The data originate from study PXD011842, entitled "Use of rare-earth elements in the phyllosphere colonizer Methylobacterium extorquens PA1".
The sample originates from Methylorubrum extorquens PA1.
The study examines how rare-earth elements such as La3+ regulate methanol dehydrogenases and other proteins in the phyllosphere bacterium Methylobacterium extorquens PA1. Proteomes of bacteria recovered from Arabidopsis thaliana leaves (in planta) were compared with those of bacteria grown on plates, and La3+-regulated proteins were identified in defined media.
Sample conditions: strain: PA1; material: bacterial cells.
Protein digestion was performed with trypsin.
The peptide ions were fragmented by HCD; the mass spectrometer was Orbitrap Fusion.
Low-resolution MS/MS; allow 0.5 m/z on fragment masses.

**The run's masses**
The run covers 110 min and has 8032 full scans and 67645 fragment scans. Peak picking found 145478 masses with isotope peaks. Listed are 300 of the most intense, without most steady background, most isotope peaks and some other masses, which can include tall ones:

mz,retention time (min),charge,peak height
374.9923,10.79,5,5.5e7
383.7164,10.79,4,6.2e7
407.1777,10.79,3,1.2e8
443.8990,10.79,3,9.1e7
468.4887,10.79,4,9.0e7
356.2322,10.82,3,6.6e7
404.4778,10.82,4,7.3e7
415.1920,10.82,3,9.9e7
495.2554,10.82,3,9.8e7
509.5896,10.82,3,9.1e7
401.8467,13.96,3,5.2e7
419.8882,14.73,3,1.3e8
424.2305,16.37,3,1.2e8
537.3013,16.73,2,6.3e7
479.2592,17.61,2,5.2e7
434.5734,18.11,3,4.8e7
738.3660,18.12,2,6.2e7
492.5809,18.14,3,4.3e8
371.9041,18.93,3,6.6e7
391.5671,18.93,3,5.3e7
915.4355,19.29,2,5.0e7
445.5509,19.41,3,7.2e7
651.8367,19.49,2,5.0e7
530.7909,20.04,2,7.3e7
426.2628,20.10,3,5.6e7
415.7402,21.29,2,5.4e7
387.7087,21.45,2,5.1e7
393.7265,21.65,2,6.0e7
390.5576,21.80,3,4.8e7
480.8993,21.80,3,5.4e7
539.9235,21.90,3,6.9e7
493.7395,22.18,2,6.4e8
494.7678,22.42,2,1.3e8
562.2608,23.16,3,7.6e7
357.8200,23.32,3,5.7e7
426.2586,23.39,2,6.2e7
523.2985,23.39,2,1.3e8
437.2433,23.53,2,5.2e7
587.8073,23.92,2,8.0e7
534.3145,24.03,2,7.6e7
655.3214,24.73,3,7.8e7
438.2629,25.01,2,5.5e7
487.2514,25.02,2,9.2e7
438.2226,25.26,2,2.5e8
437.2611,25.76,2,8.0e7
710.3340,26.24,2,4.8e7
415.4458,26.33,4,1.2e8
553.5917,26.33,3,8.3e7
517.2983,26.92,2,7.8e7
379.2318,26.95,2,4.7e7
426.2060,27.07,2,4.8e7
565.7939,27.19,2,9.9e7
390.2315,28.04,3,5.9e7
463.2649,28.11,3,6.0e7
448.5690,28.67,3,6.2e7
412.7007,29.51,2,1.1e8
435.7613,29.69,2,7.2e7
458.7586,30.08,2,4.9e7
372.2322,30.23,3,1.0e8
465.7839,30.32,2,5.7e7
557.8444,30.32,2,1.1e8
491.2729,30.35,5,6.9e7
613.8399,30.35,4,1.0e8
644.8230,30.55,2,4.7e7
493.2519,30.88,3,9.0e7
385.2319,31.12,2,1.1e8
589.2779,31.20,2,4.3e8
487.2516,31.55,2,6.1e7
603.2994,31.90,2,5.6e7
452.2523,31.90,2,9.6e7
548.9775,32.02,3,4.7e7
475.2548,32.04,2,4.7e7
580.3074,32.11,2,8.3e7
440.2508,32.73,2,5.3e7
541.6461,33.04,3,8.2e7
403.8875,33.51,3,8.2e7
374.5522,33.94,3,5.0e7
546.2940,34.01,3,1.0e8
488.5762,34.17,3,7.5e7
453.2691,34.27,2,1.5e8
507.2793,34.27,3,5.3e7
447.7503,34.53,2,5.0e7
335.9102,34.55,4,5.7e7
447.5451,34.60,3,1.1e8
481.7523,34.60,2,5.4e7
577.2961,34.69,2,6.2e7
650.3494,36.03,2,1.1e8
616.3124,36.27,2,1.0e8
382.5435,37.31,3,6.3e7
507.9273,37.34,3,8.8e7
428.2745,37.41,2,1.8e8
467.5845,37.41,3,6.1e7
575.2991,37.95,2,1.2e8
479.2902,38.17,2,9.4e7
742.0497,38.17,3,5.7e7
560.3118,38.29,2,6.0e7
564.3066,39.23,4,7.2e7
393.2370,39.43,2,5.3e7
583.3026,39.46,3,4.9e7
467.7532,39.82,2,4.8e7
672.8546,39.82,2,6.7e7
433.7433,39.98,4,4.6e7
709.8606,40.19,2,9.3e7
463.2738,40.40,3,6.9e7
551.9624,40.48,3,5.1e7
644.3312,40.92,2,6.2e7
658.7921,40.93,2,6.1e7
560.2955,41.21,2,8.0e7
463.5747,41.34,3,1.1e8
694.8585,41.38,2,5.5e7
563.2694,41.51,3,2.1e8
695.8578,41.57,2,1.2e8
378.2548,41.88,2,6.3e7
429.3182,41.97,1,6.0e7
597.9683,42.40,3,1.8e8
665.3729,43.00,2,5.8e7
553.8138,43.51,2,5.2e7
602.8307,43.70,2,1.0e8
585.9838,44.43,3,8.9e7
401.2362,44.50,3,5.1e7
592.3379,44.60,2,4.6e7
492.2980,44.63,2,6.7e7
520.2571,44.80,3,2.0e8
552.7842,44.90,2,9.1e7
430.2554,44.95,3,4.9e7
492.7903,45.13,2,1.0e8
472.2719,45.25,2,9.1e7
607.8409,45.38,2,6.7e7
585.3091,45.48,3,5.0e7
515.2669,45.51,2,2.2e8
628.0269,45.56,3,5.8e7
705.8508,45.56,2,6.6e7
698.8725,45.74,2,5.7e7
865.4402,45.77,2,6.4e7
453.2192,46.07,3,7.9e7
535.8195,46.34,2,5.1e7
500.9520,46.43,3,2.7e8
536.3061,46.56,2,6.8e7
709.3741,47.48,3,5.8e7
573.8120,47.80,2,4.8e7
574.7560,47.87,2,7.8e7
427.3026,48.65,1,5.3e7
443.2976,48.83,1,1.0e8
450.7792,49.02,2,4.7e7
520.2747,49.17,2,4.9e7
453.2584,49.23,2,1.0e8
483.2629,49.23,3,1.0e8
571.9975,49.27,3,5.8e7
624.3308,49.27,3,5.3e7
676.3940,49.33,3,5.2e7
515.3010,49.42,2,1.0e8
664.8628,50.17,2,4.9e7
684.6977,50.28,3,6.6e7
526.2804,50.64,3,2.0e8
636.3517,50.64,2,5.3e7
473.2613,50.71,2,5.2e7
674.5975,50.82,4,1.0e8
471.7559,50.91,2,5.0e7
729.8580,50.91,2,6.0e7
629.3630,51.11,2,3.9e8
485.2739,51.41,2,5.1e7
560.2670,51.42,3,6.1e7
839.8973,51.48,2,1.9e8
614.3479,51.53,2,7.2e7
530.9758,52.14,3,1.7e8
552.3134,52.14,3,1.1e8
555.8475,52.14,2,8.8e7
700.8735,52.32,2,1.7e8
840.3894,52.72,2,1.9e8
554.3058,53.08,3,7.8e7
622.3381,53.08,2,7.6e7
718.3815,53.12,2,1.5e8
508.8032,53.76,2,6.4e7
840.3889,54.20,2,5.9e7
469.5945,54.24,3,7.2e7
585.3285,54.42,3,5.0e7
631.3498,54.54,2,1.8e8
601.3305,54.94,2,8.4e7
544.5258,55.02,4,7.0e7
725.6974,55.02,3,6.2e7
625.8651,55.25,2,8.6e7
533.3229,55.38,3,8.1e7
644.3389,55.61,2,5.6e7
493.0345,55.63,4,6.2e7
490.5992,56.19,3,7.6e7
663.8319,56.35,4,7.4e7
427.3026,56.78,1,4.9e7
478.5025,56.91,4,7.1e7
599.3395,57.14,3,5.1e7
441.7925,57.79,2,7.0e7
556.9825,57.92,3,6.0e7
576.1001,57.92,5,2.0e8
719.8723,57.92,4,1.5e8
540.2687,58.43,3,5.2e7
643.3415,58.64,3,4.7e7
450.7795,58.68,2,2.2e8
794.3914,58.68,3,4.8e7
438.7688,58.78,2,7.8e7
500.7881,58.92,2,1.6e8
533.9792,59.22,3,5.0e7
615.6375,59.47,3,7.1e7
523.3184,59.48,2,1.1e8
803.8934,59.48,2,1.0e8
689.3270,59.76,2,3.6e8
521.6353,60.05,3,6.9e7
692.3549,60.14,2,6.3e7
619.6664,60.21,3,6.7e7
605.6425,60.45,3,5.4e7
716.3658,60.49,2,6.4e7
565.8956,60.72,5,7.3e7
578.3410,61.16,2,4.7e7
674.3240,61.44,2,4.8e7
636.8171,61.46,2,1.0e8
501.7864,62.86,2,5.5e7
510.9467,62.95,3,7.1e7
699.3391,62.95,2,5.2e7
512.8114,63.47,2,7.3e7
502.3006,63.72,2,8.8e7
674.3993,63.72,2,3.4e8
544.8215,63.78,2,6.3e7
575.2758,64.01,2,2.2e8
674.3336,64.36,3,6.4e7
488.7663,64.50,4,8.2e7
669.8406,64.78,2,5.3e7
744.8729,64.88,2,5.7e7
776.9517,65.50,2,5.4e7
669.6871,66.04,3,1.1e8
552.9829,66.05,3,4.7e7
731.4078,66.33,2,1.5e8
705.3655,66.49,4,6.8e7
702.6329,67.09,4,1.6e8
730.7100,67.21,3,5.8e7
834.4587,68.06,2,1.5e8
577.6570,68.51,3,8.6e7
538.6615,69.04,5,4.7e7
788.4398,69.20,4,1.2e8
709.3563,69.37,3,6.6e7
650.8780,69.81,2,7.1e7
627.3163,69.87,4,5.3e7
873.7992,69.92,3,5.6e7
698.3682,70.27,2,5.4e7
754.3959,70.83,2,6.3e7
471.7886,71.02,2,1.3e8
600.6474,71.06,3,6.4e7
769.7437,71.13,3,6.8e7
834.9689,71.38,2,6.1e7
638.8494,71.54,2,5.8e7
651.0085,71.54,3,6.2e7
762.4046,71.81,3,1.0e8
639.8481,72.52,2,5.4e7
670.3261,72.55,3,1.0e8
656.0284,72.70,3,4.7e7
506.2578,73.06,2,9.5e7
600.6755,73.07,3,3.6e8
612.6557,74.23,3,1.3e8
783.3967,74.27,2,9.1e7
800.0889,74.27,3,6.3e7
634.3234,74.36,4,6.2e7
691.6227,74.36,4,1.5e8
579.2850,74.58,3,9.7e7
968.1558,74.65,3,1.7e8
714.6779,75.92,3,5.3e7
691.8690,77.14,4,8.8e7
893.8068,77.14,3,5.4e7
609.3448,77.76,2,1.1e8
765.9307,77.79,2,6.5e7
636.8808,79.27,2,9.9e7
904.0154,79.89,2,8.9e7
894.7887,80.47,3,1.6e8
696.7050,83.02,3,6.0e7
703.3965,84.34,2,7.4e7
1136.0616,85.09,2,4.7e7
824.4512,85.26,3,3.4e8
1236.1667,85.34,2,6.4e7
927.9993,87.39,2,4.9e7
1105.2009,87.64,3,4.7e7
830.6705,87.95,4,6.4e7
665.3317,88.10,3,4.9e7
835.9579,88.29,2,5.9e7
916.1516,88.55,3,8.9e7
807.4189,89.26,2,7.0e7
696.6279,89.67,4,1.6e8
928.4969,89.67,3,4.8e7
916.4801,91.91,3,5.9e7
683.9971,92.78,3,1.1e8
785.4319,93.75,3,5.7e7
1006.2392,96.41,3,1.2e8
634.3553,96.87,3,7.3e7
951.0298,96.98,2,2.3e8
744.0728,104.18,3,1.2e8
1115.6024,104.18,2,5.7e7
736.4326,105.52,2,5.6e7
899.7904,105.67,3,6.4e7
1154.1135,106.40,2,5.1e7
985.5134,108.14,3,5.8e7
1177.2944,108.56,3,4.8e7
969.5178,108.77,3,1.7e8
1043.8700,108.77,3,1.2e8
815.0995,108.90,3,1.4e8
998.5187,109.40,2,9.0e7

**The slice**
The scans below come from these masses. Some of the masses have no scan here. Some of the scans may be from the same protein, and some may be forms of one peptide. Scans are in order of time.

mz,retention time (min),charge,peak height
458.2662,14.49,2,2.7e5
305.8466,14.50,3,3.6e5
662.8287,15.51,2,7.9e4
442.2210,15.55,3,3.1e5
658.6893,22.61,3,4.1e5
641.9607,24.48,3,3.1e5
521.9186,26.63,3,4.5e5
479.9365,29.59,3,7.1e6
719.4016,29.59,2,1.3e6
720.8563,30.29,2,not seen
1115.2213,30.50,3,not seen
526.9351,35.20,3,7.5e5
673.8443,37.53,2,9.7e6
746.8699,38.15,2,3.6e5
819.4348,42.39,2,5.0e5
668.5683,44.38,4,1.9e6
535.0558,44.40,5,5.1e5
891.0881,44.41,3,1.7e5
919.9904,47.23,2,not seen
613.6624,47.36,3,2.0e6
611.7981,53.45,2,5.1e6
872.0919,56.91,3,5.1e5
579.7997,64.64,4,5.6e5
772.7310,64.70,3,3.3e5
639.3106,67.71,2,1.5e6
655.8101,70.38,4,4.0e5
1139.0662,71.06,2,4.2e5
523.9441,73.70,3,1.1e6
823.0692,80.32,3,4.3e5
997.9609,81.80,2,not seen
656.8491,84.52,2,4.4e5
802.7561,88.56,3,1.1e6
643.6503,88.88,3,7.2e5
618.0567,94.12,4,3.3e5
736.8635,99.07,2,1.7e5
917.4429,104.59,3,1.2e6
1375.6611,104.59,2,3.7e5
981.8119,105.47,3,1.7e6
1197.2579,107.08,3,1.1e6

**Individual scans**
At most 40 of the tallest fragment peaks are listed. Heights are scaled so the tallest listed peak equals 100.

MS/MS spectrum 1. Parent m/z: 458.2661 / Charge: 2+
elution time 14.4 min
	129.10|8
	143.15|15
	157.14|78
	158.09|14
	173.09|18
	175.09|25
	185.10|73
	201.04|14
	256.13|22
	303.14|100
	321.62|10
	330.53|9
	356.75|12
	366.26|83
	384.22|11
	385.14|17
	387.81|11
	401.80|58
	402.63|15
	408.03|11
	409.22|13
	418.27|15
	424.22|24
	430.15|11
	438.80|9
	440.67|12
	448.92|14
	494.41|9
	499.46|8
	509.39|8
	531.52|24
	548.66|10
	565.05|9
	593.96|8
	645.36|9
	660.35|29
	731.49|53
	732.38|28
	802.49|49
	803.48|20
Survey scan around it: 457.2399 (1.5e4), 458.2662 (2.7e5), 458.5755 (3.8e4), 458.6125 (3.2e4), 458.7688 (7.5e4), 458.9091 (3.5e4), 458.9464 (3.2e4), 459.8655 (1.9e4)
What it could be:
* IAAELDKR - 0.99
Source protein: dITP/XTP pyrophosphatase (TK0001_6056, A0A2N9AZ69, Methylorubrum extorquens)
What each peak is:
303.14 y2
366.26 y6 2+
157.14 a2
185.10 b2
401.80 y7 2+
731.49 y6
802.49 y7
660.35 y5
732.38 y6 M+1
175.09 y1
256.13 b3
803.48 y7 M+1
385.14 b4
418.27 y3

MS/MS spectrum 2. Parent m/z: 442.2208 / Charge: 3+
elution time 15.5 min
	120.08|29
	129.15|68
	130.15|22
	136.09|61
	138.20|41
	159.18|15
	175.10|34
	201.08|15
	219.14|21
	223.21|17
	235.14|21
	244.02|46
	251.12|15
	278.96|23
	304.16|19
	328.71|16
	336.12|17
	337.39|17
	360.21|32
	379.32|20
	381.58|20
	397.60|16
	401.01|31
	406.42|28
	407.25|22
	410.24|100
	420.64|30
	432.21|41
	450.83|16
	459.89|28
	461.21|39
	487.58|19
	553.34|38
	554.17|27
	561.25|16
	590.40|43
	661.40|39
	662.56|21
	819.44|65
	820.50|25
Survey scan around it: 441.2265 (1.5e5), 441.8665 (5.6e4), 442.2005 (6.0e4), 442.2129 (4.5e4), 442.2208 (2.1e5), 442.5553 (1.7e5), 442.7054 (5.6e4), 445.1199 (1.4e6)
What it could be:
* AGDYVGTAETGKR - 0.99
Source protein: Heme lyase CcmF/NrfE family subunit (KEC54_08195, A0AAX3WJ17, Methylorubrum extorquens)
What each peak is:
410.24 y8 2+
129.15 b2
819.44 y8
136.09 Y immonium
244.02 b3
590.40 y5
461.21 y4
661.40 y6
175.10 y1
360.21 y3
459.89 y9 2+
820.50 y8 M+1
662.56 y6 M+1
381.58 y7 2+
450.83 y9-H2O 2+

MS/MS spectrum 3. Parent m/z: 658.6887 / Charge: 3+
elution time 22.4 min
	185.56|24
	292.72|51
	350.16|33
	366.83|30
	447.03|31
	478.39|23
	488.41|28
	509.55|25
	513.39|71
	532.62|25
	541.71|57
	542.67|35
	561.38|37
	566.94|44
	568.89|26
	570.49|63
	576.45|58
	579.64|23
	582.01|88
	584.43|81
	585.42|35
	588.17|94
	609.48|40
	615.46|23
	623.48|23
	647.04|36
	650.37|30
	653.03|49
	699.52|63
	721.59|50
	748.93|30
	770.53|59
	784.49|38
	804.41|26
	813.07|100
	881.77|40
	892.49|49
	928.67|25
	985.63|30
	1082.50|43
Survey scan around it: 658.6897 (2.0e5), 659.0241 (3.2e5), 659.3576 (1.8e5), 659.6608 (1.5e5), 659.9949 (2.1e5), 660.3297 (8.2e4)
What it could be:
* LVHGATAANGPGGTADAPLRK - 0.99
Source protein: Leucine--tRNA ligase (leuS, B7KV50, Methylorubrum extorquens)
What each peak is:
813.07 y18 2+
588.17 y19 3+
584.43 y5
513.39 y4
699.52 y6
570.49 y12 2+
770.53 y7
541.71 y11 2+
721.59 b8
653.03 precursor-H2O 3+
892.49 b10
1082.50 y11
881.77 y19 2+
784.49 y17 2+
561.38 b6-H2O or y12-H2O 2+
585.42 y5 M+1
350.16 b3
447.03 b10 2+
985.63 y10
748.93 y16 2+
650.37 b7
804.41 y18-NH3 2+ or y18-H2O 2+
928.67 y9
579.64 b6
478.39 b5
615.46 y20-H2O 3+ or y20-NH3 3+

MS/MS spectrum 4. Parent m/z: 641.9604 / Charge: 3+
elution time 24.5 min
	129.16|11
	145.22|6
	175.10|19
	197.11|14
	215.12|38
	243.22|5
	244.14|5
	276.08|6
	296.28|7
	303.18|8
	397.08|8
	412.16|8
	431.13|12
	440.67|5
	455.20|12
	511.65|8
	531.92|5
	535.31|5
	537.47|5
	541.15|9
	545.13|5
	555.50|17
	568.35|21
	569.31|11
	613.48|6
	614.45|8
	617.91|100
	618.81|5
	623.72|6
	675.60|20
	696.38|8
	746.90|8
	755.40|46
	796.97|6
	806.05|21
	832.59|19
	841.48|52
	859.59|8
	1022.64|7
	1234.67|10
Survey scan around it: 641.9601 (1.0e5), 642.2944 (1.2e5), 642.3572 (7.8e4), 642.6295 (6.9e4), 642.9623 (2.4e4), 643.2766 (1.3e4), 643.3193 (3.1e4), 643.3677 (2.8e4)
What it could be:
* EIATC(cam)DPDYYKHQQR - 0.99
Source protein: Leucine--tRNA ligase (leuS, B7KV50, Methylorubrum extorquens)
What each peak is:
617.91 y9 2+
841.48 y13 2+ or y6-H2O
755.40 y11 2+
215.12 a2
806.05 y12 2+
568.35 y4
675.60 y10 2+
832.59 y13-H2O 2+
175.10 y1
555.50 y13-H2O 3+
431.13 y3
1234.67 y9
696.38 y5
859.59 y6
511.65 y7 2+
303.18 y2
397.08 b4-H2O
296.28 b3-H2O
1022.64 y7
796.97 y12-H2O 2+
243.22 b2

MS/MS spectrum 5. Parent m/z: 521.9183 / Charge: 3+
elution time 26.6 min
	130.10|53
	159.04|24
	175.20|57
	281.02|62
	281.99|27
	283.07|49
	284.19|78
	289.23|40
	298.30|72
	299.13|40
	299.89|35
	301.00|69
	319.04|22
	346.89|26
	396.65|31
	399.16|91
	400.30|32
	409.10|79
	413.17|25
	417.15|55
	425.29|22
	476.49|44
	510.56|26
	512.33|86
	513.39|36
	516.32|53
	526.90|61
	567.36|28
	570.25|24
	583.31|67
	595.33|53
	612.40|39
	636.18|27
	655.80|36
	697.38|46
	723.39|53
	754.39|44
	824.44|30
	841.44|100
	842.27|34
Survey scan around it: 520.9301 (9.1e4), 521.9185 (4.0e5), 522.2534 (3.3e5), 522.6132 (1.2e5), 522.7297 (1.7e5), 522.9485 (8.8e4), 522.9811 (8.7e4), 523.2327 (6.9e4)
What it could be:
* HGVDWQSGNALSHR - 0.99
Source protein: dITP/XTP pyrophosphatase (TK0001_6056, A0A2N9AZ69, Methylorubrum extorquens)
What each peak is:
841.44 y8
399.16 y3
512.33 y4
409.10 b4
298.30 b5 2+
583.31 y5
526.90 b10 2+
175.20 y1
595.33 b5
516.32 precursor-H2O 3+
723.39 b6
697.38 y6
754.39 y7
513.39 y4 M+1
842.27 y8 M+1
400.30 y3 M+1
567.36 a5
636.18 y11 2+
159.04 W immonium
425.29 b8-H2O 2+

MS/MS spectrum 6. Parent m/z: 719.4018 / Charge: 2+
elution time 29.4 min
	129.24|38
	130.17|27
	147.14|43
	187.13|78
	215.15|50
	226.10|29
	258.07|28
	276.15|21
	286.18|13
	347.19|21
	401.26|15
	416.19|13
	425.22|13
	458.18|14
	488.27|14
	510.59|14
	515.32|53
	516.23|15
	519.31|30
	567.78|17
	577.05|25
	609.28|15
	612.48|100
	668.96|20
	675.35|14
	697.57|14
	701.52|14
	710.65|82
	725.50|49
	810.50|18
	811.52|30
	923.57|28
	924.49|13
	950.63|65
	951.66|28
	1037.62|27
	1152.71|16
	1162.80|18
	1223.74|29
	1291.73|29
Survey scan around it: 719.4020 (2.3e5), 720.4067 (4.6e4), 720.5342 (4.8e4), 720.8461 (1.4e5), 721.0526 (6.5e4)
What it could be:
* TLADSPKPLPAAEK - 0.99
Source protein: C-type cytochrome (KEC54_01455, A0AAX3WI59, Methylorubrum extorquens)
What each peak is:
612.48 y12 2+
710.65 precursor-H2O 2+
187.13 a2
950.63 y9
515.32 y5
215.15 b2
725.50 y7
147.14 y1
129.24 y1-H2O
519.31 y10 2+
1223.74 y12
1291.73 b13
951.66 y9 M+1
923.57 b9
1037.62 y10
577.05 y11 2+
276.15 y2
347.19 y3
668.96 y13 2+
1162.80 b12
810.50 b8
1152.71 y11
516.23 y5 M+1
401.26 b4
488.27 b5
286.18 b3
924.49 b9 M+1

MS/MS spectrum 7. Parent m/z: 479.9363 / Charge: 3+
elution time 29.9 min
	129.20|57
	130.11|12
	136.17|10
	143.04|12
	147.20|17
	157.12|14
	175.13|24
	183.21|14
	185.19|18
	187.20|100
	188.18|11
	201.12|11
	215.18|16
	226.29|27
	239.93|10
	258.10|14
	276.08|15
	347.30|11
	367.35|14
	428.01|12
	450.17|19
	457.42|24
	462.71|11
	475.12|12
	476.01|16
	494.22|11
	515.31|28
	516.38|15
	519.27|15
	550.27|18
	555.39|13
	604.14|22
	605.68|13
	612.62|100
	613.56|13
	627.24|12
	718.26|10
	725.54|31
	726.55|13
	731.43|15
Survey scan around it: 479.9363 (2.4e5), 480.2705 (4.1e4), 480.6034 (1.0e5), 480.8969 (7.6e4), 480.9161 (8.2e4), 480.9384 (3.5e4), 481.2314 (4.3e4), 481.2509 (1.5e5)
The same neutral mass as scan 6, in a different charge state and at about the same time. The peaks in common include that scan's b2, y1, y2, y3, y5, y7, y10 2+ and y12 2+.
What it could be:
* TLADSPKPLPAAEK - 0.99
Source protein: C-type cytochrome (KEC54_01455, A0AAX3WI59, Methylorubrum extorquens)
What each peak is:
612.62 y12 2+
187.20 a2
129.20 y1-H2O
725.54 y7
515.31 y5
147.20 y1
215.18 b2
476.01 y9 2+
519.27 y10 2+
276.08 y2
726.55 y7 M+1
347.30 y3

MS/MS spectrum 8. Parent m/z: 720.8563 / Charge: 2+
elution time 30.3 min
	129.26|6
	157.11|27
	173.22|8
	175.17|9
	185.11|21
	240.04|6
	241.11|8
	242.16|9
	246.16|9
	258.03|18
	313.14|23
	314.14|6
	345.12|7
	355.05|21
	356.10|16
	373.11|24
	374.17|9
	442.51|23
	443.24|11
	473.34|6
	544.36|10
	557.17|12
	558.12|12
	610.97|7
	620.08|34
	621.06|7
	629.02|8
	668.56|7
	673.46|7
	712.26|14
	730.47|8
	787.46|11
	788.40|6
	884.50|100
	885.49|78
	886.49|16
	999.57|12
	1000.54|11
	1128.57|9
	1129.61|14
What it could be:
* ALQEDPGGEAQVAR - 0.99
Source protein: Uncharacterized protein (BK022_24945, A0A1S1P052, Methylorubrum extorquens)
What each peak is:
884.50 y9
620.08 y12-H2O 2+
157.11 y1-H2O or a2
313.14 b3
185.11 b2
999.57 y10
557.17 b5
787.46 y8
544.36 y5
246.16 y2
1128.57 y11
175.17 y1
730.47 y7
629.02 y12 2+
673.46 y6
345.12 y3
473.34 y4
788.40 y8 M+1

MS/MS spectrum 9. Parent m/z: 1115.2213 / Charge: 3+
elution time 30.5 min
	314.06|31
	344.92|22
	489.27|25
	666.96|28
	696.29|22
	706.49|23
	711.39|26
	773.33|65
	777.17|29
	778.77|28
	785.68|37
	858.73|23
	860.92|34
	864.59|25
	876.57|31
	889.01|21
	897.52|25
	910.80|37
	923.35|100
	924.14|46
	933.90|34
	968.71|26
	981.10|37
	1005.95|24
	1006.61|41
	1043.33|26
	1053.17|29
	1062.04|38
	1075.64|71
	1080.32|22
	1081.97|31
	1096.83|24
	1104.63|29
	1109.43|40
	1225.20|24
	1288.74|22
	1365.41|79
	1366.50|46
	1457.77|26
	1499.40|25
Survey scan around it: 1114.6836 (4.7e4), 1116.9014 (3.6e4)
What it could be: unknown

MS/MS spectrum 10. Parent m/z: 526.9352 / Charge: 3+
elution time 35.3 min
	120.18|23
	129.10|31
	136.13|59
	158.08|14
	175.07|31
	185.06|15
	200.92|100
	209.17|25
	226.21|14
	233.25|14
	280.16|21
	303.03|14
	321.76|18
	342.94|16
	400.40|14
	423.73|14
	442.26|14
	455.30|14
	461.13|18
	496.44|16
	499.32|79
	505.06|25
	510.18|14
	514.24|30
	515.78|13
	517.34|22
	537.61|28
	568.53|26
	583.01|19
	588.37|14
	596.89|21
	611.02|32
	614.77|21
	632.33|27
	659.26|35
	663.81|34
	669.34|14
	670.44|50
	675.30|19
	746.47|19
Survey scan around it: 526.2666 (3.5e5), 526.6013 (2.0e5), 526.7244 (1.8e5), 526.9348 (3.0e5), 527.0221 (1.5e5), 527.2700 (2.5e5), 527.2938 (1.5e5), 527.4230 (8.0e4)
What it could be:
* AHAAGFDYSAALKEK - 0.99
Source protein: C-type cytochrome (KEC54_01455, A0AAX3WI59, Methylorubrum extorquens)
What each peak is:
499.32 y4-H2O
136.13 Y immonium
670.44 b7
659.26 y6
129.10 y1-H2O
209.17 b2
120.18 F immonium
517.34 y4
280.16 b3
614.77 y11 2+
746.47 y7
496.44 b10 2+
455.30 y8 2+
588.37 y5

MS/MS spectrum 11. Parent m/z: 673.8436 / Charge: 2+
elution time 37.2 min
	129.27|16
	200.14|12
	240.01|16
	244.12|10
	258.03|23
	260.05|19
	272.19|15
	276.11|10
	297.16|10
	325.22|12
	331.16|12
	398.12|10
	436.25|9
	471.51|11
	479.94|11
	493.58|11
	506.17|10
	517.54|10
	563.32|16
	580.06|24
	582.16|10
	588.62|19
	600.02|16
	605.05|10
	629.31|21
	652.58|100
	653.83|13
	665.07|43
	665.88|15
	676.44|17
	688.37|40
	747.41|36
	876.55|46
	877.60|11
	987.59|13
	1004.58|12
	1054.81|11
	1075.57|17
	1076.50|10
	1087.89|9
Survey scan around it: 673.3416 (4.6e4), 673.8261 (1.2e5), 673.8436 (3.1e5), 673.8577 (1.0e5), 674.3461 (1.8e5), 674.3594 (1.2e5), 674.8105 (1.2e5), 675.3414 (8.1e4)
What it could be:
* IGTAQEAIDTAEK - 0.99
Source protein: Leucine--tRNA ligase (leuS, B7KV50, Methylorubrum extorquens)
What each peak is:
876.55 y8
665.07 precursor-H2O 2+
747.41 y7
676.44 y6
1075.57 y10
563.32 y5
272.19 b3
1004.58 y9
325.22 b4-H2O
877.60 y8 M+1
276.11 y2
244.12 a3
1076.50 y10 M+1

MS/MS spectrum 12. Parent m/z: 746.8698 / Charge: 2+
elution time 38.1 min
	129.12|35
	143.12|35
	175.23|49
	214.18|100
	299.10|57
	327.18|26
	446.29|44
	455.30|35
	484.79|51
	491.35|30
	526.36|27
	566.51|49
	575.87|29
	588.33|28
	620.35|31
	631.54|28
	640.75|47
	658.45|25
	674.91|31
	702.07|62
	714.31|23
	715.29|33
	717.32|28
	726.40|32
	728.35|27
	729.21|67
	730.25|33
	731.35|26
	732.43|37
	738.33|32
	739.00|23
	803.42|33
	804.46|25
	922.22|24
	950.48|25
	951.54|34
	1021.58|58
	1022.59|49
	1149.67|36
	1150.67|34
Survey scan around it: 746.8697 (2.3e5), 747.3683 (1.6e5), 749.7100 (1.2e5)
What it could be:
* AAALQAFAEEC(cam)RR - 0.99
Source protein: Leucine--tRNA ligase (leuS, B7KV50, Methylorubrum extorquens)
What each peak is:
214.18 b3
175.23 y1
143.12 b2
455.30 b5
726.40 b8-H2O
620.35 y4
491.35 y3
631.54 y10-H2O 2+
526.36 b6
327.18 b4
950.48 y7-NH3

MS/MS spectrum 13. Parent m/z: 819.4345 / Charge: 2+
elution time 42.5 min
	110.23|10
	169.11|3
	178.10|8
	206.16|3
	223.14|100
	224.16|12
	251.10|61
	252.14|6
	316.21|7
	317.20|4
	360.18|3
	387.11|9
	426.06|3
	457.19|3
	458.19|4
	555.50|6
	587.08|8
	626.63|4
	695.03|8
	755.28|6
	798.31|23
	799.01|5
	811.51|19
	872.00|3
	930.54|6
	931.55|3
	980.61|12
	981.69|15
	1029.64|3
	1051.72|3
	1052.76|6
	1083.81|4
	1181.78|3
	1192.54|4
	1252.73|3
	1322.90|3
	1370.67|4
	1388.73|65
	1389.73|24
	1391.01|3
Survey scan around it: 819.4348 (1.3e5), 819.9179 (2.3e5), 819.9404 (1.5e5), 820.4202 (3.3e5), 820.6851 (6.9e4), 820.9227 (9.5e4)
What it could be:
* (carb)-SGGAAAEAPKAEPIAVR - 0.40
* none of these - 0.60
Source protein: C-type cytochrome (KEC54_01455, A0AAX3WI59, Methylorubrum extorquens), if the peptide is right
What each peak is:
980.61 y9
387.11 b5
587.08 b7
316.21 b4
555.50 y5
626.63 y12 2+
1051.72 y10
1322.90 y13

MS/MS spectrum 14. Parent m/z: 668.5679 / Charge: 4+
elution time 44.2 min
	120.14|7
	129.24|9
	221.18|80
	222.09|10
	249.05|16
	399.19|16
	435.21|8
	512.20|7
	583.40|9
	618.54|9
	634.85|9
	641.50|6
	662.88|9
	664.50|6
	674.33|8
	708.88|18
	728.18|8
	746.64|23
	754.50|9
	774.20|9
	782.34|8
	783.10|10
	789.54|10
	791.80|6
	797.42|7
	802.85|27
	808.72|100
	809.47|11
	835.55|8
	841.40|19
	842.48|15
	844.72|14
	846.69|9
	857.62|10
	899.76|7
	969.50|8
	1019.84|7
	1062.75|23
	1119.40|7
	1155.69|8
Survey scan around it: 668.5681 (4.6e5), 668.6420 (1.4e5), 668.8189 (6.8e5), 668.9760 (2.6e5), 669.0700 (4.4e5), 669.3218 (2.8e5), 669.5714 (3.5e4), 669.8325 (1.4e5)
Relative to scan 5, the neutral mass is about 1107.51 Da heavier. The peaks in common include scan 5's y3, y4, y5, y7 and y8.
What it could be:
* TFGEISSEEKHGVDWQSGNALSHR - 0.99
Source protein: dITP/XTP pyrophosphatase (TK0001_6056, A0A2N9AZ69, Methylorubrum extorquens)
What each peak is:
808.72 y22 3+
221.18 a2
1062.75 y19 2+
746.64 y20 3+
841.40 y8
708.88 y19 3+
399.19 y3
249.05 b2
857.62 y23 3+
789.54 y21 3+
754.50 y7
846.69 y15 2+
583.40 y5
1155.69 y10
969.50 y9
435.21 b4
782.34 y14 2+
120.14 F immonium
1119.40 y20 2+
512.20 y4

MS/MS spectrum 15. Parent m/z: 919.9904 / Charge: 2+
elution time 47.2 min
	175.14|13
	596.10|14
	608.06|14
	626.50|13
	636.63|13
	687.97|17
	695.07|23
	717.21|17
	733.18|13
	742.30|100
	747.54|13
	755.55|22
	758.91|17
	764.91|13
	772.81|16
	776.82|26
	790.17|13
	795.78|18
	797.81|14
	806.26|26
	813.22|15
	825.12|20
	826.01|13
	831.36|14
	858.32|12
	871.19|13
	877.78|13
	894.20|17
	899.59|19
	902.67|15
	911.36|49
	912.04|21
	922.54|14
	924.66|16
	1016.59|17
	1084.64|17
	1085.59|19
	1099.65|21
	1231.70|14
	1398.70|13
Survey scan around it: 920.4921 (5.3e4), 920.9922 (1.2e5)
What it could be:
* AVADRLEGETLGNAPVAR - 0.90
Source protein: Leucine--tRNA ligase (leuS, B7KV50, Methylorubrum extorquens)
What each peak is:
742.30 y14 2+
911.36 precursor-H2O 2+
755.55 b7
1084.64 y11
924.66 b9-NH3
797.81 y8 or b16 2+
175.14 y1
626.50 b6
733.18 y14-H2O 2+

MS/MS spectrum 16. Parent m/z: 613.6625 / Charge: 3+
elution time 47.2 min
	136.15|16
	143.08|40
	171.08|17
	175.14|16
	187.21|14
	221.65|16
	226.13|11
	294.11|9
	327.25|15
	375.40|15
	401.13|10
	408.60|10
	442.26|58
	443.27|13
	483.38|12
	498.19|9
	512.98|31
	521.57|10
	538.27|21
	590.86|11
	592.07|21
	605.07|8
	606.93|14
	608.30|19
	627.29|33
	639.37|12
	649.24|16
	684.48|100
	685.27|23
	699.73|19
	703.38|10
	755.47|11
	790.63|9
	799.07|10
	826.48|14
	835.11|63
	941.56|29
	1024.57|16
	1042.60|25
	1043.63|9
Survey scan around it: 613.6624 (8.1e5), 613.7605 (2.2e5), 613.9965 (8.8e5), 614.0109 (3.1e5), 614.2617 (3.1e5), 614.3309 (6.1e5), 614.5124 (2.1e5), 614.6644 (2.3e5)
What it could be:
* AVADRLEGETLGNAPVAR - 0.99
Source protein: Leucine--tRNA ligase (leuS, B7KV50, Methylorubrum extorquens)
What each peak is:
684.48 y7
835.11 y16 2+
442.26 y4
143.08 a2
627.29 y6
941.56 b9
1042.60 b10
699.73 b14 2+
171.08 b2
221.65 y4 2+
1024.57 b10-H2O
175.14 y1
327.25 y3-H2O
606.93 b12 2+
443.27 y4 M+1
755.47 b7
521.57 b10 2+
790.63 y15-H2O 2+
1043.63 b10 M+1

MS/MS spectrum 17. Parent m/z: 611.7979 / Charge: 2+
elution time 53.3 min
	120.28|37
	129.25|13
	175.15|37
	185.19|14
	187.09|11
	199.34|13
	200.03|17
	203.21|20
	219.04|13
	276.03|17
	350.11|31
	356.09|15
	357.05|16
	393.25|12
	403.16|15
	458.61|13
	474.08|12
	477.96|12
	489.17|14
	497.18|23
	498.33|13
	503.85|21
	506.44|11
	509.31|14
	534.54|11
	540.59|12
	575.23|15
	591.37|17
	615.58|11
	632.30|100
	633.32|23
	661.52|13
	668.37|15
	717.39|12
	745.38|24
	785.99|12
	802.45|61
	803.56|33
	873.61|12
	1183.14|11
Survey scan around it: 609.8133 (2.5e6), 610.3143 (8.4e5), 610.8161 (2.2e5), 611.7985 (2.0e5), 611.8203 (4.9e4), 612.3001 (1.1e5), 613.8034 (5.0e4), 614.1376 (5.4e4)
What it could be:
* MAFAGIGSPTDR - 0.99
Source protein: C-type cytochrome (KEC54_01455, A0AAX3WI59, Methylorubrum extorquens)
What each peak is:
632.30 y6
802.45 y8
120.28 F immonium
175.15 y1 or a2
803.56 y8 M+1
350.11 b3
745.38 y7
633.32 y6 M+1
203.21 b2
591.37 b6
403.16 b4-H2O
575.23 y5
185.19 b2-H2O
717.39 b8-H2O
393.25 a4

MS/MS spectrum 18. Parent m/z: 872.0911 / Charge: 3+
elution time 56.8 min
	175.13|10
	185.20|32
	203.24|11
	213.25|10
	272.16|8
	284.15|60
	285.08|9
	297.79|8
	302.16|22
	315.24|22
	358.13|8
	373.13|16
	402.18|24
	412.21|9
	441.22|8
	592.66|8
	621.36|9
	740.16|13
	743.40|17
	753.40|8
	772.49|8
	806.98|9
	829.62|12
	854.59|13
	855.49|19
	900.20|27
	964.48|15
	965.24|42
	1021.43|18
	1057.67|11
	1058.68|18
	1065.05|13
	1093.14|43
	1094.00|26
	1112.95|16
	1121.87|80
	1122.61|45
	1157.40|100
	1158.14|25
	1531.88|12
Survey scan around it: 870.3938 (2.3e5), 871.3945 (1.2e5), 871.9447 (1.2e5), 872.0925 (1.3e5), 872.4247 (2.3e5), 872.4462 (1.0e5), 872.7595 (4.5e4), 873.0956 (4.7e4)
What it could be:
* DSVAGGSIESVEATEAETPPENLRR - 0.90
Source protein: Uncharacterized protein (BK022_24945, A0A1S1P052, Methylorubrum extorquens)
What each peak is:
1157.40 y22 2+
1121.87 y21 2+
284.15 b3-H2O
1093.14 y20 2+
185.20 b2-H2O
900.20 y16 2+
402.18 a5
302.16 b3
1021.43 y18 2+
743.40 b16-H2O 2+
373.13 b4
203.24 b2
175.13 y1
806.98 y14 2+
412.21 b5-H2O
441.22 y7 2+

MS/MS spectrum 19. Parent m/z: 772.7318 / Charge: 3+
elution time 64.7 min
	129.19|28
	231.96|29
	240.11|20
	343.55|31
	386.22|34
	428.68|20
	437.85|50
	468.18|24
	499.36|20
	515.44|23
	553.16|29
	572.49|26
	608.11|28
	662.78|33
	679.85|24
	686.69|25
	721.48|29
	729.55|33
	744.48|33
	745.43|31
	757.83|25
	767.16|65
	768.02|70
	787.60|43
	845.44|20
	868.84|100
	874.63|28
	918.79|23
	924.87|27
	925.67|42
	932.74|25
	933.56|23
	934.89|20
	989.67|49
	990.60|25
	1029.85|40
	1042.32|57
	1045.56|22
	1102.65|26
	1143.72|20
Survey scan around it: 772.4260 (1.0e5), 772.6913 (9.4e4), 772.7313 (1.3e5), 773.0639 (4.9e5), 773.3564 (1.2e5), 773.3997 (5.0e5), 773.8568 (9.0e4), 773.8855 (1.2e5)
What it could be:
* C(cam)VAHIYTLANALDEGLRGGASK - 0.99
Source protein: Leucine--tRNA ligase (leuS, B7KV50, Methylorubrum extorquens)
What each peak is:
868.84 y17 2+
767.16 precursor-H2O 3+
1042.32 b20 2+
437.85 y9 2+
989.67 y10
662.78 y19 3+
744.48 b6
608.11 b11 2+
129.19 y1-H2O
874.63 y9
572.49 b10 2+
1102.65 y11
990.60 y10 M+1
686.69 y20 3+
679.85 y14 2+
468.18 b4
515.44 b9 2+
845.44 b7
1143.72 b10

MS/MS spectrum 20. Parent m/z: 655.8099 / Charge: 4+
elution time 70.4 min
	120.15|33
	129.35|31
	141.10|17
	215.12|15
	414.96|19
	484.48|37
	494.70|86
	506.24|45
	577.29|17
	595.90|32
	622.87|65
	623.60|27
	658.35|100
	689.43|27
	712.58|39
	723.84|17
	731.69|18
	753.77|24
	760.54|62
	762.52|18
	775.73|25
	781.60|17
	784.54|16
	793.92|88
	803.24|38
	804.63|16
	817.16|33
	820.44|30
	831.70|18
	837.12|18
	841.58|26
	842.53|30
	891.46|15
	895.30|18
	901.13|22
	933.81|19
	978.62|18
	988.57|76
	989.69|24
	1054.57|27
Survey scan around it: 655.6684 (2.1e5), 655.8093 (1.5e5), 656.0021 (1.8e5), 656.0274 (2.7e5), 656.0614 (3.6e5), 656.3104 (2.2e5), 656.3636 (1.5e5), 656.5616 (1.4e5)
What it could be:
* GHNVLHPMGWDAFGLPAENAAMER - 0.90
Source protein: Leucine--tRNA ligase (leuS, B7KV50, Methylorubrum extorquens)
What each peak is:
658.35 b6 or b12 2+
494.70 y9 2+
988.57 y9
622.87 b11 2+
760.54 b14 2+
506.24 y4
120.15 F immonium
817.16 b15 2+
820.44 y7
989.69 y9 M+1
901.13 b17 2+
933.81 y17 2+
731.69 b13 2+
577.29 y5
891.46 y8

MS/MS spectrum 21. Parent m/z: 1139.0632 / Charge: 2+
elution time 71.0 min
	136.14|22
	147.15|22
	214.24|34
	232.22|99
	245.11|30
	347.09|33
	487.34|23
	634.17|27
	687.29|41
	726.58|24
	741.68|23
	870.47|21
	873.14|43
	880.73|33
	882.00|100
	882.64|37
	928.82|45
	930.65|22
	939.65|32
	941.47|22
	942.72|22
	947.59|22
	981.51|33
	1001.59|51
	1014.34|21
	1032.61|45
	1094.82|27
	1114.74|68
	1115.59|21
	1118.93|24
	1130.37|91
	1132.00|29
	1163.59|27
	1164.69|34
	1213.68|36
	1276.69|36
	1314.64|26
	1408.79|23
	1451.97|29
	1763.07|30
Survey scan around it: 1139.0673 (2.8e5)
What it could be:
* VNWDPVDHTVLANEQVIDGR - 0.99
Source protein: Leucine--tRNA ligase (leuS, B7KV50, Methylorubrum extorquens)
What each peak is:
882.00 y16 2+
232.22 y2
1130.37 precursor-H2O 2+
1114.74 y10
1001.59 y9
1032.61 y18 2+
687.29 y6
1276.69 b11
1213.68 y11
214.24 b2
347.09 y3
939.65 y17 2+
1763.07 y16
1451.97 y13
1163.59 b10
1314.64 y12
726.58 y13 2+
487.34 a4
930.65 y8
1115.59 y10 M+1

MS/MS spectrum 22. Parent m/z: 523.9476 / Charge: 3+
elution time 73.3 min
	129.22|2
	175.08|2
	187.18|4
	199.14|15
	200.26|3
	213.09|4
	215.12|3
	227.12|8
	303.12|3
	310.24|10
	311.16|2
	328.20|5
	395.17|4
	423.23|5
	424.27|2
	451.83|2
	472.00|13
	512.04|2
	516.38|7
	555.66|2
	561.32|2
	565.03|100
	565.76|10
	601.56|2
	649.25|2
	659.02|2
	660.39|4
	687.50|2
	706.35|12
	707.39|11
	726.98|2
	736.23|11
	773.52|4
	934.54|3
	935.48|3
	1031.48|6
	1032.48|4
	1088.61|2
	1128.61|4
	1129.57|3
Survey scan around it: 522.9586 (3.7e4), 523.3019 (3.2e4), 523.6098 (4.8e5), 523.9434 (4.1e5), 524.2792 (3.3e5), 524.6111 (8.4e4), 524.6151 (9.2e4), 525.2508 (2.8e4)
What it could be:
* VGPDLWEIVEREK - 0.90
Source protein: C-type cytochrome (KEC54_01455, A0AAX3WI59, Methylorubrum extorquens)
What each peak is:
472.00 y11 3+
736.23 y12 2+
773.52 y6
660.39 y5
601.56 y9 2+
561.32 y4
1088.61 y8

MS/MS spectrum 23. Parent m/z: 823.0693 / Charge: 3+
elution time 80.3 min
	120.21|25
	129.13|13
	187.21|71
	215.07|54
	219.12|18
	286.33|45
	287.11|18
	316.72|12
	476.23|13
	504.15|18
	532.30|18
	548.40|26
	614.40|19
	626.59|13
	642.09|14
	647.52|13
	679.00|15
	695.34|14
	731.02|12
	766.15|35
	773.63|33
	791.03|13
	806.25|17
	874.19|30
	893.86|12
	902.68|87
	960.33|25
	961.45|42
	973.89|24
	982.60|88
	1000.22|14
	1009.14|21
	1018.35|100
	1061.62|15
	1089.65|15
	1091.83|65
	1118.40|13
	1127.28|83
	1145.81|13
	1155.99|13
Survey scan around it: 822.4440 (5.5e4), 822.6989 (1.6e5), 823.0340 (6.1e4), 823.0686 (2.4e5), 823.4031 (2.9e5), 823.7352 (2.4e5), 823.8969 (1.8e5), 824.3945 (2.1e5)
What it could be:
* TLAFAC(cam)GTDEQALEKTWELAGR - 0.99
Source protein: Uncharacterized protein (BK022_23585, A0A1S1NVT4, Methylorubrum extorquens)
What each peak is:
1018.35 y18 2+
982.60 y17 2+
902.68 y16 2+
1127.28 y20 2+
187.21 a2
1091.83 y19 2+
215.07 b2
286.33 b3
766.15 y13 2+
874.19 y15 2+
960.33 y8
120.21 F immonium
1009.14 y18-H2O 2+
504.15 b5
679.00 y18 3+
1089.65 y9
476.23 a5

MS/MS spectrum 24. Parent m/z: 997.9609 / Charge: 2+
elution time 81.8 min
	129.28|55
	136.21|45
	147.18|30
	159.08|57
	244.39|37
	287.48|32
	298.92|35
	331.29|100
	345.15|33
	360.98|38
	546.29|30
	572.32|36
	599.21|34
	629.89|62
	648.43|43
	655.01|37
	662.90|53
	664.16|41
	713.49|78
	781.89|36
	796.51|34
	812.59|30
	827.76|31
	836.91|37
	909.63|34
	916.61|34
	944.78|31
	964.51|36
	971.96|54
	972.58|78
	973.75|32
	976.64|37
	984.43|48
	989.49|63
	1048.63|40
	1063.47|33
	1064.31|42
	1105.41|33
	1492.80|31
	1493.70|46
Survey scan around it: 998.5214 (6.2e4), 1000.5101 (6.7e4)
What it could be:
* GGTWTYEDLDHFLESPK - 0.90
Source protein: C-type cytochrome (KEC54_01455, A0AAX3WI59, Methylorubrum extorquens)
What each peak is:
331.29 y3
972.58 y8
159.08 W immonium
136.21 Y immonium
648.43 b6-H2O
244.39 y2
973.75 y8 M+1
1492.80 y12
147.18 y1

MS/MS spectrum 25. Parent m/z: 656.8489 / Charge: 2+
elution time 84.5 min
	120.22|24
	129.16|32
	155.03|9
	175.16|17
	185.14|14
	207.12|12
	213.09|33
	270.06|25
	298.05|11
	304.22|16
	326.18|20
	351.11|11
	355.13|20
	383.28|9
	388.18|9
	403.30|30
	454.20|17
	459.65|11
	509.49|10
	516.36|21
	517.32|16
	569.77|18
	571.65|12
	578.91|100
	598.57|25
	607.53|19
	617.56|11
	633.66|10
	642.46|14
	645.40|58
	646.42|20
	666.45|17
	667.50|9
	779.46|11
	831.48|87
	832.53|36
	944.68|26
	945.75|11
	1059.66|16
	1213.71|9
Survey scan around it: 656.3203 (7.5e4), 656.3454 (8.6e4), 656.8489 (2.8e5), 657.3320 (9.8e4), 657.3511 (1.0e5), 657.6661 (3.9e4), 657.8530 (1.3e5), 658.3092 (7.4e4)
Relative to scan 22, the neutral mass is about 257.14 Da lighter. Shifted by that mass, divided by the ion's charge: scan 22's y4 to 304.22 (y2 here), y5 to 403.30 (y3 here), y6 to 516.36 (y4 here), y8 to 831.48 (y6 here), y12 2+ to 607.53 (y10 2+ here).
What it could be:
* VGPDLWEIVER - 0.99
Source protein: C-type cytochrome (KEC54_01455, A0AAX3WI59, Methylorubrum extorquens)
What each peak is:
578.91 y9 2+
831.48 y6
645.40 y5
832.53 y6 M+1
129.16 a2
403.30 y3
944.68 y7
516.36 y4
646.42 y5 M+1
607.53 y10 2+
175.16 y1
1059.66 y8
304.22 y2
779.46 b7-H2O
351.11 b4-H2O
945.75 y7 M+1
1213.71 y10

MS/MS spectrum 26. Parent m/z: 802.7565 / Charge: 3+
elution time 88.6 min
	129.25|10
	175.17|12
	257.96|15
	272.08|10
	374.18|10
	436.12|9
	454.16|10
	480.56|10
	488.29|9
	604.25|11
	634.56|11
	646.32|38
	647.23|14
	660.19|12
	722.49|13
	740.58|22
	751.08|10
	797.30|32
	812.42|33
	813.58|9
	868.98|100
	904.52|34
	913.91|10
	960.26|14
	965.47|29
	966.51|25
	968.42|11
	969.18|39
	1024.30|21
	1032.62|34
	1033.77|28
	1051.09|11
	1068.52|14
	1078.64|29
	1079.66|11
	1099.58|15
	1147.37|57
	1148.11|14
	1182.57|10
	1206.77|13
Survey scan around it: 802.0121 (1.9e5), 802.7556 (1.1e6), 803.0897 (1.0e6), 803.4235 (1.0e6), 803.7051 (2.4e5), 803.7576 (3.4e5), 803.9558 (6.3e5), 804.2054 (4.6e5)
What it could be:
* IGTAQEAIDTAEKLGFDTGLTVR - 0.99
Source protein: Leucine--tRNA ligase (leuS, B7KV50, Methylorubrum extorquens)
What each peak is:
1147.37 y22 2+
646.32 y6 or y18 3+
1032.62 y19 2+
812.42 y15 2+
965.47 y9
1078.64 y10
960.26 b19 2+
1068.52 y20 2+
1206.77 y11
175.17 y1
604.25 y11 2+
968.42 y18 2+
1079.66 y10 M+1
272.08 b3
1182.57 b12-H2O
488.29 y4

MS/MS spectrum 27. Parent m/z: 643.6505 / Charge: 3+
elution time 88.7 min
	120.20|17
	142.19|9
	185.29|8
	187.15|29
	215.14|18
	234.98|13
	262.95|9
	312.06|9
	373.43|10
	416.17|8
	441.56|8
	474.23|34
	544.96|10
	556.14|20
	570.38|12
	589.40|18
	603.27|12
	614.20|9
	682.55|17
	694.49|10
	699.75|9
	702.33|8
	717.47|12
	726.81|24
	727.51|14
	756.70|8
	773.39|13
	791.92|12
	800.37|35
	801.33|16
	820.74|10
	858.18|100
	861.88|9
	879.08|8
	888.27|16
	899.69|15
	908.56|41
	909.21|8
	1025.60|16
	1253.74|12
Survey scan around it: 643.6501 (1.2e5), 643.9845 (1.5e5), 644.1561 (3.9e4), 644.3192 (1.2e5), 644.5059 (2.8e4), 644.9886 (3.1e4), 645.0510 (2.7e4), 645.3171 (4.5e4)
What it could be:
* ITDFAQDLHDALDGLER - 0.99
Source protein: Leucine--tRNA ligase (leuS, B7KV50, Methylorubrum extorquens)
What each peak is:
858.18 y15 2+
908.56 y16 2+
800.37 y14 2+
474.23 y4
187.15 a2
726.81 y13 2+
589.40 y5
215.14 b2
120.20 F immonium
682.55 y12-H2O 2+
1025.60 y9
888.27 y8
773.39 y7
1253.74 y11
614.20 b11 2+
312.06 b3-H2O
756.70 b14 2+
702.33 y6

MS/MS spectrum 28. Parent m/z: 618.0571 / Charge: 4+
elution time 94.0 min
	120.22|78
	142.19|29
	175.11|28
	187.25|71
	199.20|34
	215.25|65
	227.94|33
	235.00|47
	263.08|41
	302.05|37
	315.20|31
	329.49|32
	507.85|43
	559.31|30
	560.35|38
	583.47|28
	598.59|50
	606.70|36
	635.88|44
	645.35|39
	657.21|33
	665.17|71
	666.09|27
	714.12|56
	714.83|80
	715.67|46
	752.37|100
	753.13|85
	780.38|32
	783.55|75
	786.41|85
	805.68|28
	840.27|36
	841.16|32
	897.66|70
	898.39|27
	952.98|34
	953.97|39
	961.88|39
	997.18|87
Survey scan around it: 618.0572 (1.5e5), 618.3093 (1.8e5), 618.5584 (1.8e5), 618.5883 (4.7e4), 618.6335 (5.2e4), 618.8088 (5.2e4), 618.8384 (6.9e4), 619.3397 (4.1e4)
What it could be:
* ITDFAQDLHDALDGLERWPEK - 0.99
Source protein: Leucine--tRNA ligase (leuS, B7KV50, Methylorubrum extorquens)
What each peak is:
997.18 y17 2+
786.41 y20 3+
714.83 y12 2+
120.22 F immonium
783.55 y13 2+
187.25 a2 or y3 2+
665.17 y17 3+
897.66 y15 2+
215.25 b2
961.88 y16 2+
560.35 y14 3+
302.05 a3
840.27 y14 2+
657.21 y11 2+
559.31 y4

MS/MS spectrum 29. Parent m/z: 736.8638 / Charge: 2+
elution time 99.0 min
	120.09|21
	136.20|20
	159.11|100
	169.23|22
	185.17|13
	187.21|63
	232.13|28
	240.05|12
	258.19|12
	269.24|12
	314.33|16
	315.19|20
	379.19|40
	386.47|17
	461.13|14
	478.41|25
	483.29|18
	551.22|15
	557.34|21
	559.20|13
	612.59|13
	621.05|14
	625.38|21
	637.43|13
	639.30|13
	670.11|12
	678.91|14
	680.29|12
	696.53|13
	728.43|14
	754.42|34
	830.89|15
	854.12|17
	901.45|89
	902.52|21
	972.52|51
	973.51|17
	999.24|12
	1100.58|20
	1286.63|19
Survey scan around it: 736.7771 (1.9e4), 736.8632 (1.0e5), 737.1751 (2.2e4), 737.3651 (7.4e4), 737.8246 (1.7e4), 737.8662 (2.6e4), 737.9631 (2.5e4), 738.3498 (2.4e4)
What it could be:
* SVADQAFEFVFGR - 0.99
Source protein: GAF domain-containing protein (KEC54_22925, A0AAX3WCP7, Methylorubrum extorquens)
What each peak is:
159.11 a2
901.45 y7
187.21 b2
972.52 y8
379.19 y3
754.42 y6
232.13 y2
478.41 y4
169.23 b2-H2O
625.38 y5
902.52 y7 M+1
120.09 F immonium
1100.58 y9
1286.63 y11
483.29 b5-H2O
973.51 y8 M+1
240.05 b3-H2O
258.19 b3

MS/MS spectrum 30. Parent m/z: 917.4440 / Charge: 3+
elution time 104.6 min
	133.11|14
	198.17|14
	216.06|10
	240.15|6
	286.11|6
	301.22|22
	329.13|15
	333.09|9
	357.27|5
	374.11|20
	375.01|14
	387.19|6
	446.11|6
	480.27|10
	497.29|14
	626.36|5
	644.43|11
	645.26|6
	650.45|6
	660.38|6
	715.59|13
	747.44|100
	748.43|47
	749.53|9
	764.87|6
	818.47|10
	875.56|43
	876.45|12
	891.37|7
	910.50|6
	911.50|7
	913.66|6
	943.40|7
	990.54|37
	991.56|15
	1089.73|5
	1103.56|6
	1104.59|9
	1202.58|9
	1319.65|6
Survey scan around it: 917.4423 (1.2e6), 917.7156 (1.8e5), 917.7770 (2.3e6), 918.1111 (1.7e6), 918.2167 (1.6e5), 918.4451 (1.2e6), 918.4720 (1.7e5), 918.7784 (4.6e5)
What it could be:
* ASGLPAFADDSGLC(cam)VDALDGAPGLFSAR - 0.99
Source protein: dITP/XTP pyrophosphatase (TK0001_6056, A0A2N9AZ69, Methylorubrum extorquens)
What each peak is:
747.44 y7
748.43 y7 M+1
875.56 y9
990.54 y10
301.22 a4
374.11 y7 2+
329.13 b4
991.56 y10 M+1
497.29 b6
198.17 b3-H2O
715.59 b8
876.45 y9 M+1
644.43 b7
480.27 y4
216.06 b3
818.47 y8
1202.58 b13
333.09 y3
911.50 precursor-H2O 3+
1103.56 y11
645.26 b7 M+1
650.45 y6
626.36 b7-H2O

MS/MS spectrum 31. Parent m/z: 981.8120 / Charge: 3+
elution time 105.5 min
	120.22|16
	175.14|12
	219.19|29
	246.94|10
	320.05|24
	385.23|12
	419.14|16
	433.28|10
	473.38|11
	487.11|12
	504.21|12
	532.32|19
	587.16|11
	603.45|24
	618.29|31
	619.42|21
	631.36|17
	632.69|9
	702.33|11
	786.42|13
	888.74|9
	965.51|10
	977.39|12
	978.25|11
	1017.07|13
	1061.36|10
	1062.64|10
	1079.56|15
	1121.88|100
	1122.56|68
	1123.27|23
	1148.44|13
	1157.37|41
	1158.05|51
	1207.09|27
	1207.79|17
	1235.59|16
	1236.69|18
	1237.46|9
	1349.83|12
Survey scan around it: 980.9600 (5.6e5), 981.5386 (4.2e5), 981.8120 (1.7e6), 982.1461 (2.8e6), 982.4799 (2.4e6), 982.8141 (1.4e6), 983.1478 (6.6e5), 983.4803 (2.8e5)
What it could be:
* VFGDLVAPLGSLGFGYDPMFRPEGMDR - 0.90
Source protein: dITP/XTP pyrophosphatase (TK0001_6056, A0A2N9AZ69, Methylorubrum extorquens)
What each peak is:
1121.88 y20 2+
1157.37 y21 2+
618.29 y10 2+
219.19 a2
532.32 b5
631.36 b6
120.22 F immonium
1235.59 y10
419.14 b4
175.14 y1
504.21 y8 2+ or a5
702.33 b7

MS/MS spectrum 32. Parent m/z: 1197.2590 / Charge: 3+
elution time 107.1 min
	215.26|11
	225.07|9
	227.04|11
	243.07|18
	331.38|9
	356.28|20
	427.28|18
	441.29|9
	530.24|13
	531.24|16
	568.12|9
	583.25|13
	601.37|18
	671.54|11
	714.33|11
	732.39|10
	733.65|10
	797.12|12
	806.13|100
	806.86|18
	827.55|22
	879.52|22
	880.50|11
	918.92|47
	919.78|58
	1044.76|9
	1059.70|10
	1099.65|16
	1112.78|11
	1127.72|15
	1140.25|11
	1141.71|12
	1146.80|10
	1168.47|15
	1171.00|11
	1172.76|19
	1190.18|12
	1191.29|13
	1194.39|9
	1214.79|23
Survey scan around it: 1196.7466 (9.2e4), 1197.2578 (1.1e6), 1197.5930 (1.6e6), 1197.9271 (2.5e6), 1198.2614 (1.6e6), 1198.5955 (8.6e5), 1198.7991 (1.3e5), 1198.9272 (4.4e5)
What it could be:
* ELLAPFGVEAVSAGELGLPEPDETGTMFSENAAIK - 0.90
Source protein: dITP/XTP pyrophosphatase (TK0001_6056, A0A2N9AZ69, Methylorubrum extorquens)
What each peak is:
806.13 y15 2+
918.92 y17 2+
879.52 y8
827.55 b8
356.28 b3
243.07 b2
427.28 b4
1168.47 y11
1191.29 precursor-H2O 3+
215.26 a2
880.50 y8 M+1
714.33 y7-H2O
671.54 b6 or b14 2+
732.39 y7
331.38 y3
225.07 b2-H2O

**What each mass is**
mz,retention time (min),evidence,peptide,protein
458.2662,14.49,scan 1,IAAELDKR,dITP/XTP pyrophosphatase (A0A2N9AZ69)
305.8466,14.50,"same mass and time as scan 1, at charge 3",IAAELDKR,dITP/XTP pyrophosphatase (A0A2N9AZ69)
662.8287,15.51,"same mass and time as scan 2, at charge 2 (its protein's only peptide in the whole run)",AGDYVGTAETGKR,Heme lyase CcmF/NrfE family subunit (A0AAX3WJ17) (rests on one peptide)
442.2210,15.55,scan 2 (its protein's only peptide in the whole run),AGDYVGTAETGKR,Heme lyase CcmF/NrfE family subunit (A0AAX3WJ17) (rests on one peptide)
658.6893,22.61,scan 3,LVHGATAANGPGGTADAPLRK,leuS
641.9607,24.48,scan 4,EIATC(cam)DPDYYKHQQR,leuS
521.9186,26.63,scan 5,HGVDWQSGNALSHR,dITP/XTP pyrophosphatase (A0A2N9AZ69)
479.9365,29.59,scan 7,TLADSPKPLPAAEK,C-type cytochrome (A0AAX3WI59)
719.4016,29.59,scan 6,TLADSPKPLPAAEK,C-type cytochrome (A0AAX3WI59)
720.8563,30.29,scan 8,ALQEDPGGEAQVAR,Uncharacterized protein (A0A1S1P052)
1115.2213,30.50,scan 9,no label,-
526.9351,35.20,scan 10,AHAAGFDYSAALKEK,C-type cytochrome (A0AAX3WI59)
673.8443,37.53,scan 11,IGTAQEAIDTAEK,leuS
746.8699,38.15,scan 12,AAALQAFAEEC(cam)RR,leuS
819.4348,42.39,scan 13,(carb)-SGGAAAEAPKAEPIAVR (only a guess),"C-type cytochrome (A0AAX3WI59), if the peptide is right"
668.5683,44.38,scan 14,TFGEISSEEKHGVDWQSGNALSHR,dITP/XTP pyrophosphatase (A0A2N9AZ69)
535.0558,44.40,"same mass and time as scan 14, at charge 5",TFGEISSEEKHGVDWQSGNALSHR,dITP/XTP pyrophosphatase (A0A2N9AZ69)
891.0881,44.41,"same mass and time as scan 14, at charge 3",TFGEISSEEKHGVDWQSGNALSHR,dITP/XTP pyrophosphatase (A0A2N9AZ69)
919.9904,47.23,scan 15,AVADRLEGETLGNAPVAR,leuS
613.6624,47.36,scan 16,AVADRLEGETLGNAPVAR,leuS
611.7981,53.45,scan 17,MAFAGIGSPTDR,C-type cytochrome (A0AAX3WI59)
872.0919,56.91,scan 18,DSVAGGSIESVEATEAETPPENLRR,Uncharacterized protein (A0A1S1P052)
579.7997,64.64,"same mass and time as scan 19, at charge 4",C(cam)VAHIYTLANALDEGLRGGASK,leuS
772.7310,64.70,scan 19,C(cam)VAHIYTLANALDEGLRGGASK,leuS
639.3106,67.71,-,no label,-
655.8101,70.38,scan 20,GHNVLHPMGWDAFGLPAENAAMER,leuS
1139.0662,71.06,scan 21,VNWDPVDHTVLANEQVIDGR,leuS
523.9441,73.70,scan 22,VGPDLWEIVEREK,C-type cytochrome (A0AAX3WI59)
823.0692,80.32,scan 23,TLAFAC(cam)GTDEQALEKTWELAGR,Uncharacterized protein (A0A1S1NVT4)
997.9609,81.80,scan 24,GGTWTYEDLDHFLESPK,C-type cytochrome (A0AAX3WI59)
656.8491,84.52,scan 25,VGPDLWEIVER,C-type cytochrome (A0AAX3WI59)
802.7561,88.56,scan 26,IGTAQEAIDTAEKLGFDTGLTVR,leuS
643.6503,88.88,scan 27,ITDFAQDLHDALDGLER,leuS
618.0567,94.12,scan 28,ITDFAQDLHDALDGLERWPEK,leuS
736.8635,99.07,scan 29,SVADQAFEFVFGR,GAF domain-containing protein (A0AAX3WCP7)
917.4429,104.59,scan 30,ASGLPAFADDSGLC(cam)VDALDGAPGLFSAR,dITP/XTP pyrophosphatase (A0A2N9AZ69)
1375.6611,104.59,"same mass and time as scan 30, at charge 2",ASGLPAFADDSGLC(cam)VDALDGAPGLFSAR,dITP/XTP pyrophosphatase (A0A2N9AZ69)
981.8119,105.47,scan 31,VFGDLVAPLGSLGFGYDPMFRPEGMDR,dITP/XTP pyrophosphatase (A0A2N9AZ69)
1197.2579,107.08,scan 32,ELLAPFGVEAVSAGELGLPEPDETGTMFSENAAIK,dITP/XTP pyrophosphatase (A0A2N9AZ69)

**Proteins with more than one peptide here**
- Scans 1, 5, 14, 30, 31 and 32: 6 peptides of dITP/XTP pyrophosphatase (TK0001_6056, A0A2N9AZ69, Methylorubrum extorquens). These scans cover residues 26-60, 67-94, 109-116 and 145-195 of its 211 residues.
- Scans 3, 4, 11, 12, 15, 16, 19, 20, 21, 26, 27 and 28: 11 peptides of Leucine--tRNA ligase (leuS, B7KV50, Methylorubrum extorquens). These scans cover residues 84-107, 138-152, 170-189, 209-229, 295-330, 421-438, 701-721 and 742-763 of its 875 residues.
- Scans 6, 7, 10, 17, 22, 24 and 25: 6 peptides of C-type cytochrome (KEC54_01455, A0AAX3WI59, Methylorubrum extorquens). These scans cover residues 96-140, 148-159 and 168-181 of its 305 residues. Scan 13 may belong here too.
- Scans 8 and 18: 2 peptides of Uncharacterized protein (BK022_24945, A0A1S1P052, Methylorubrum extorquens). These scans cover residues 41-54 and 63-87 of its 97 residues.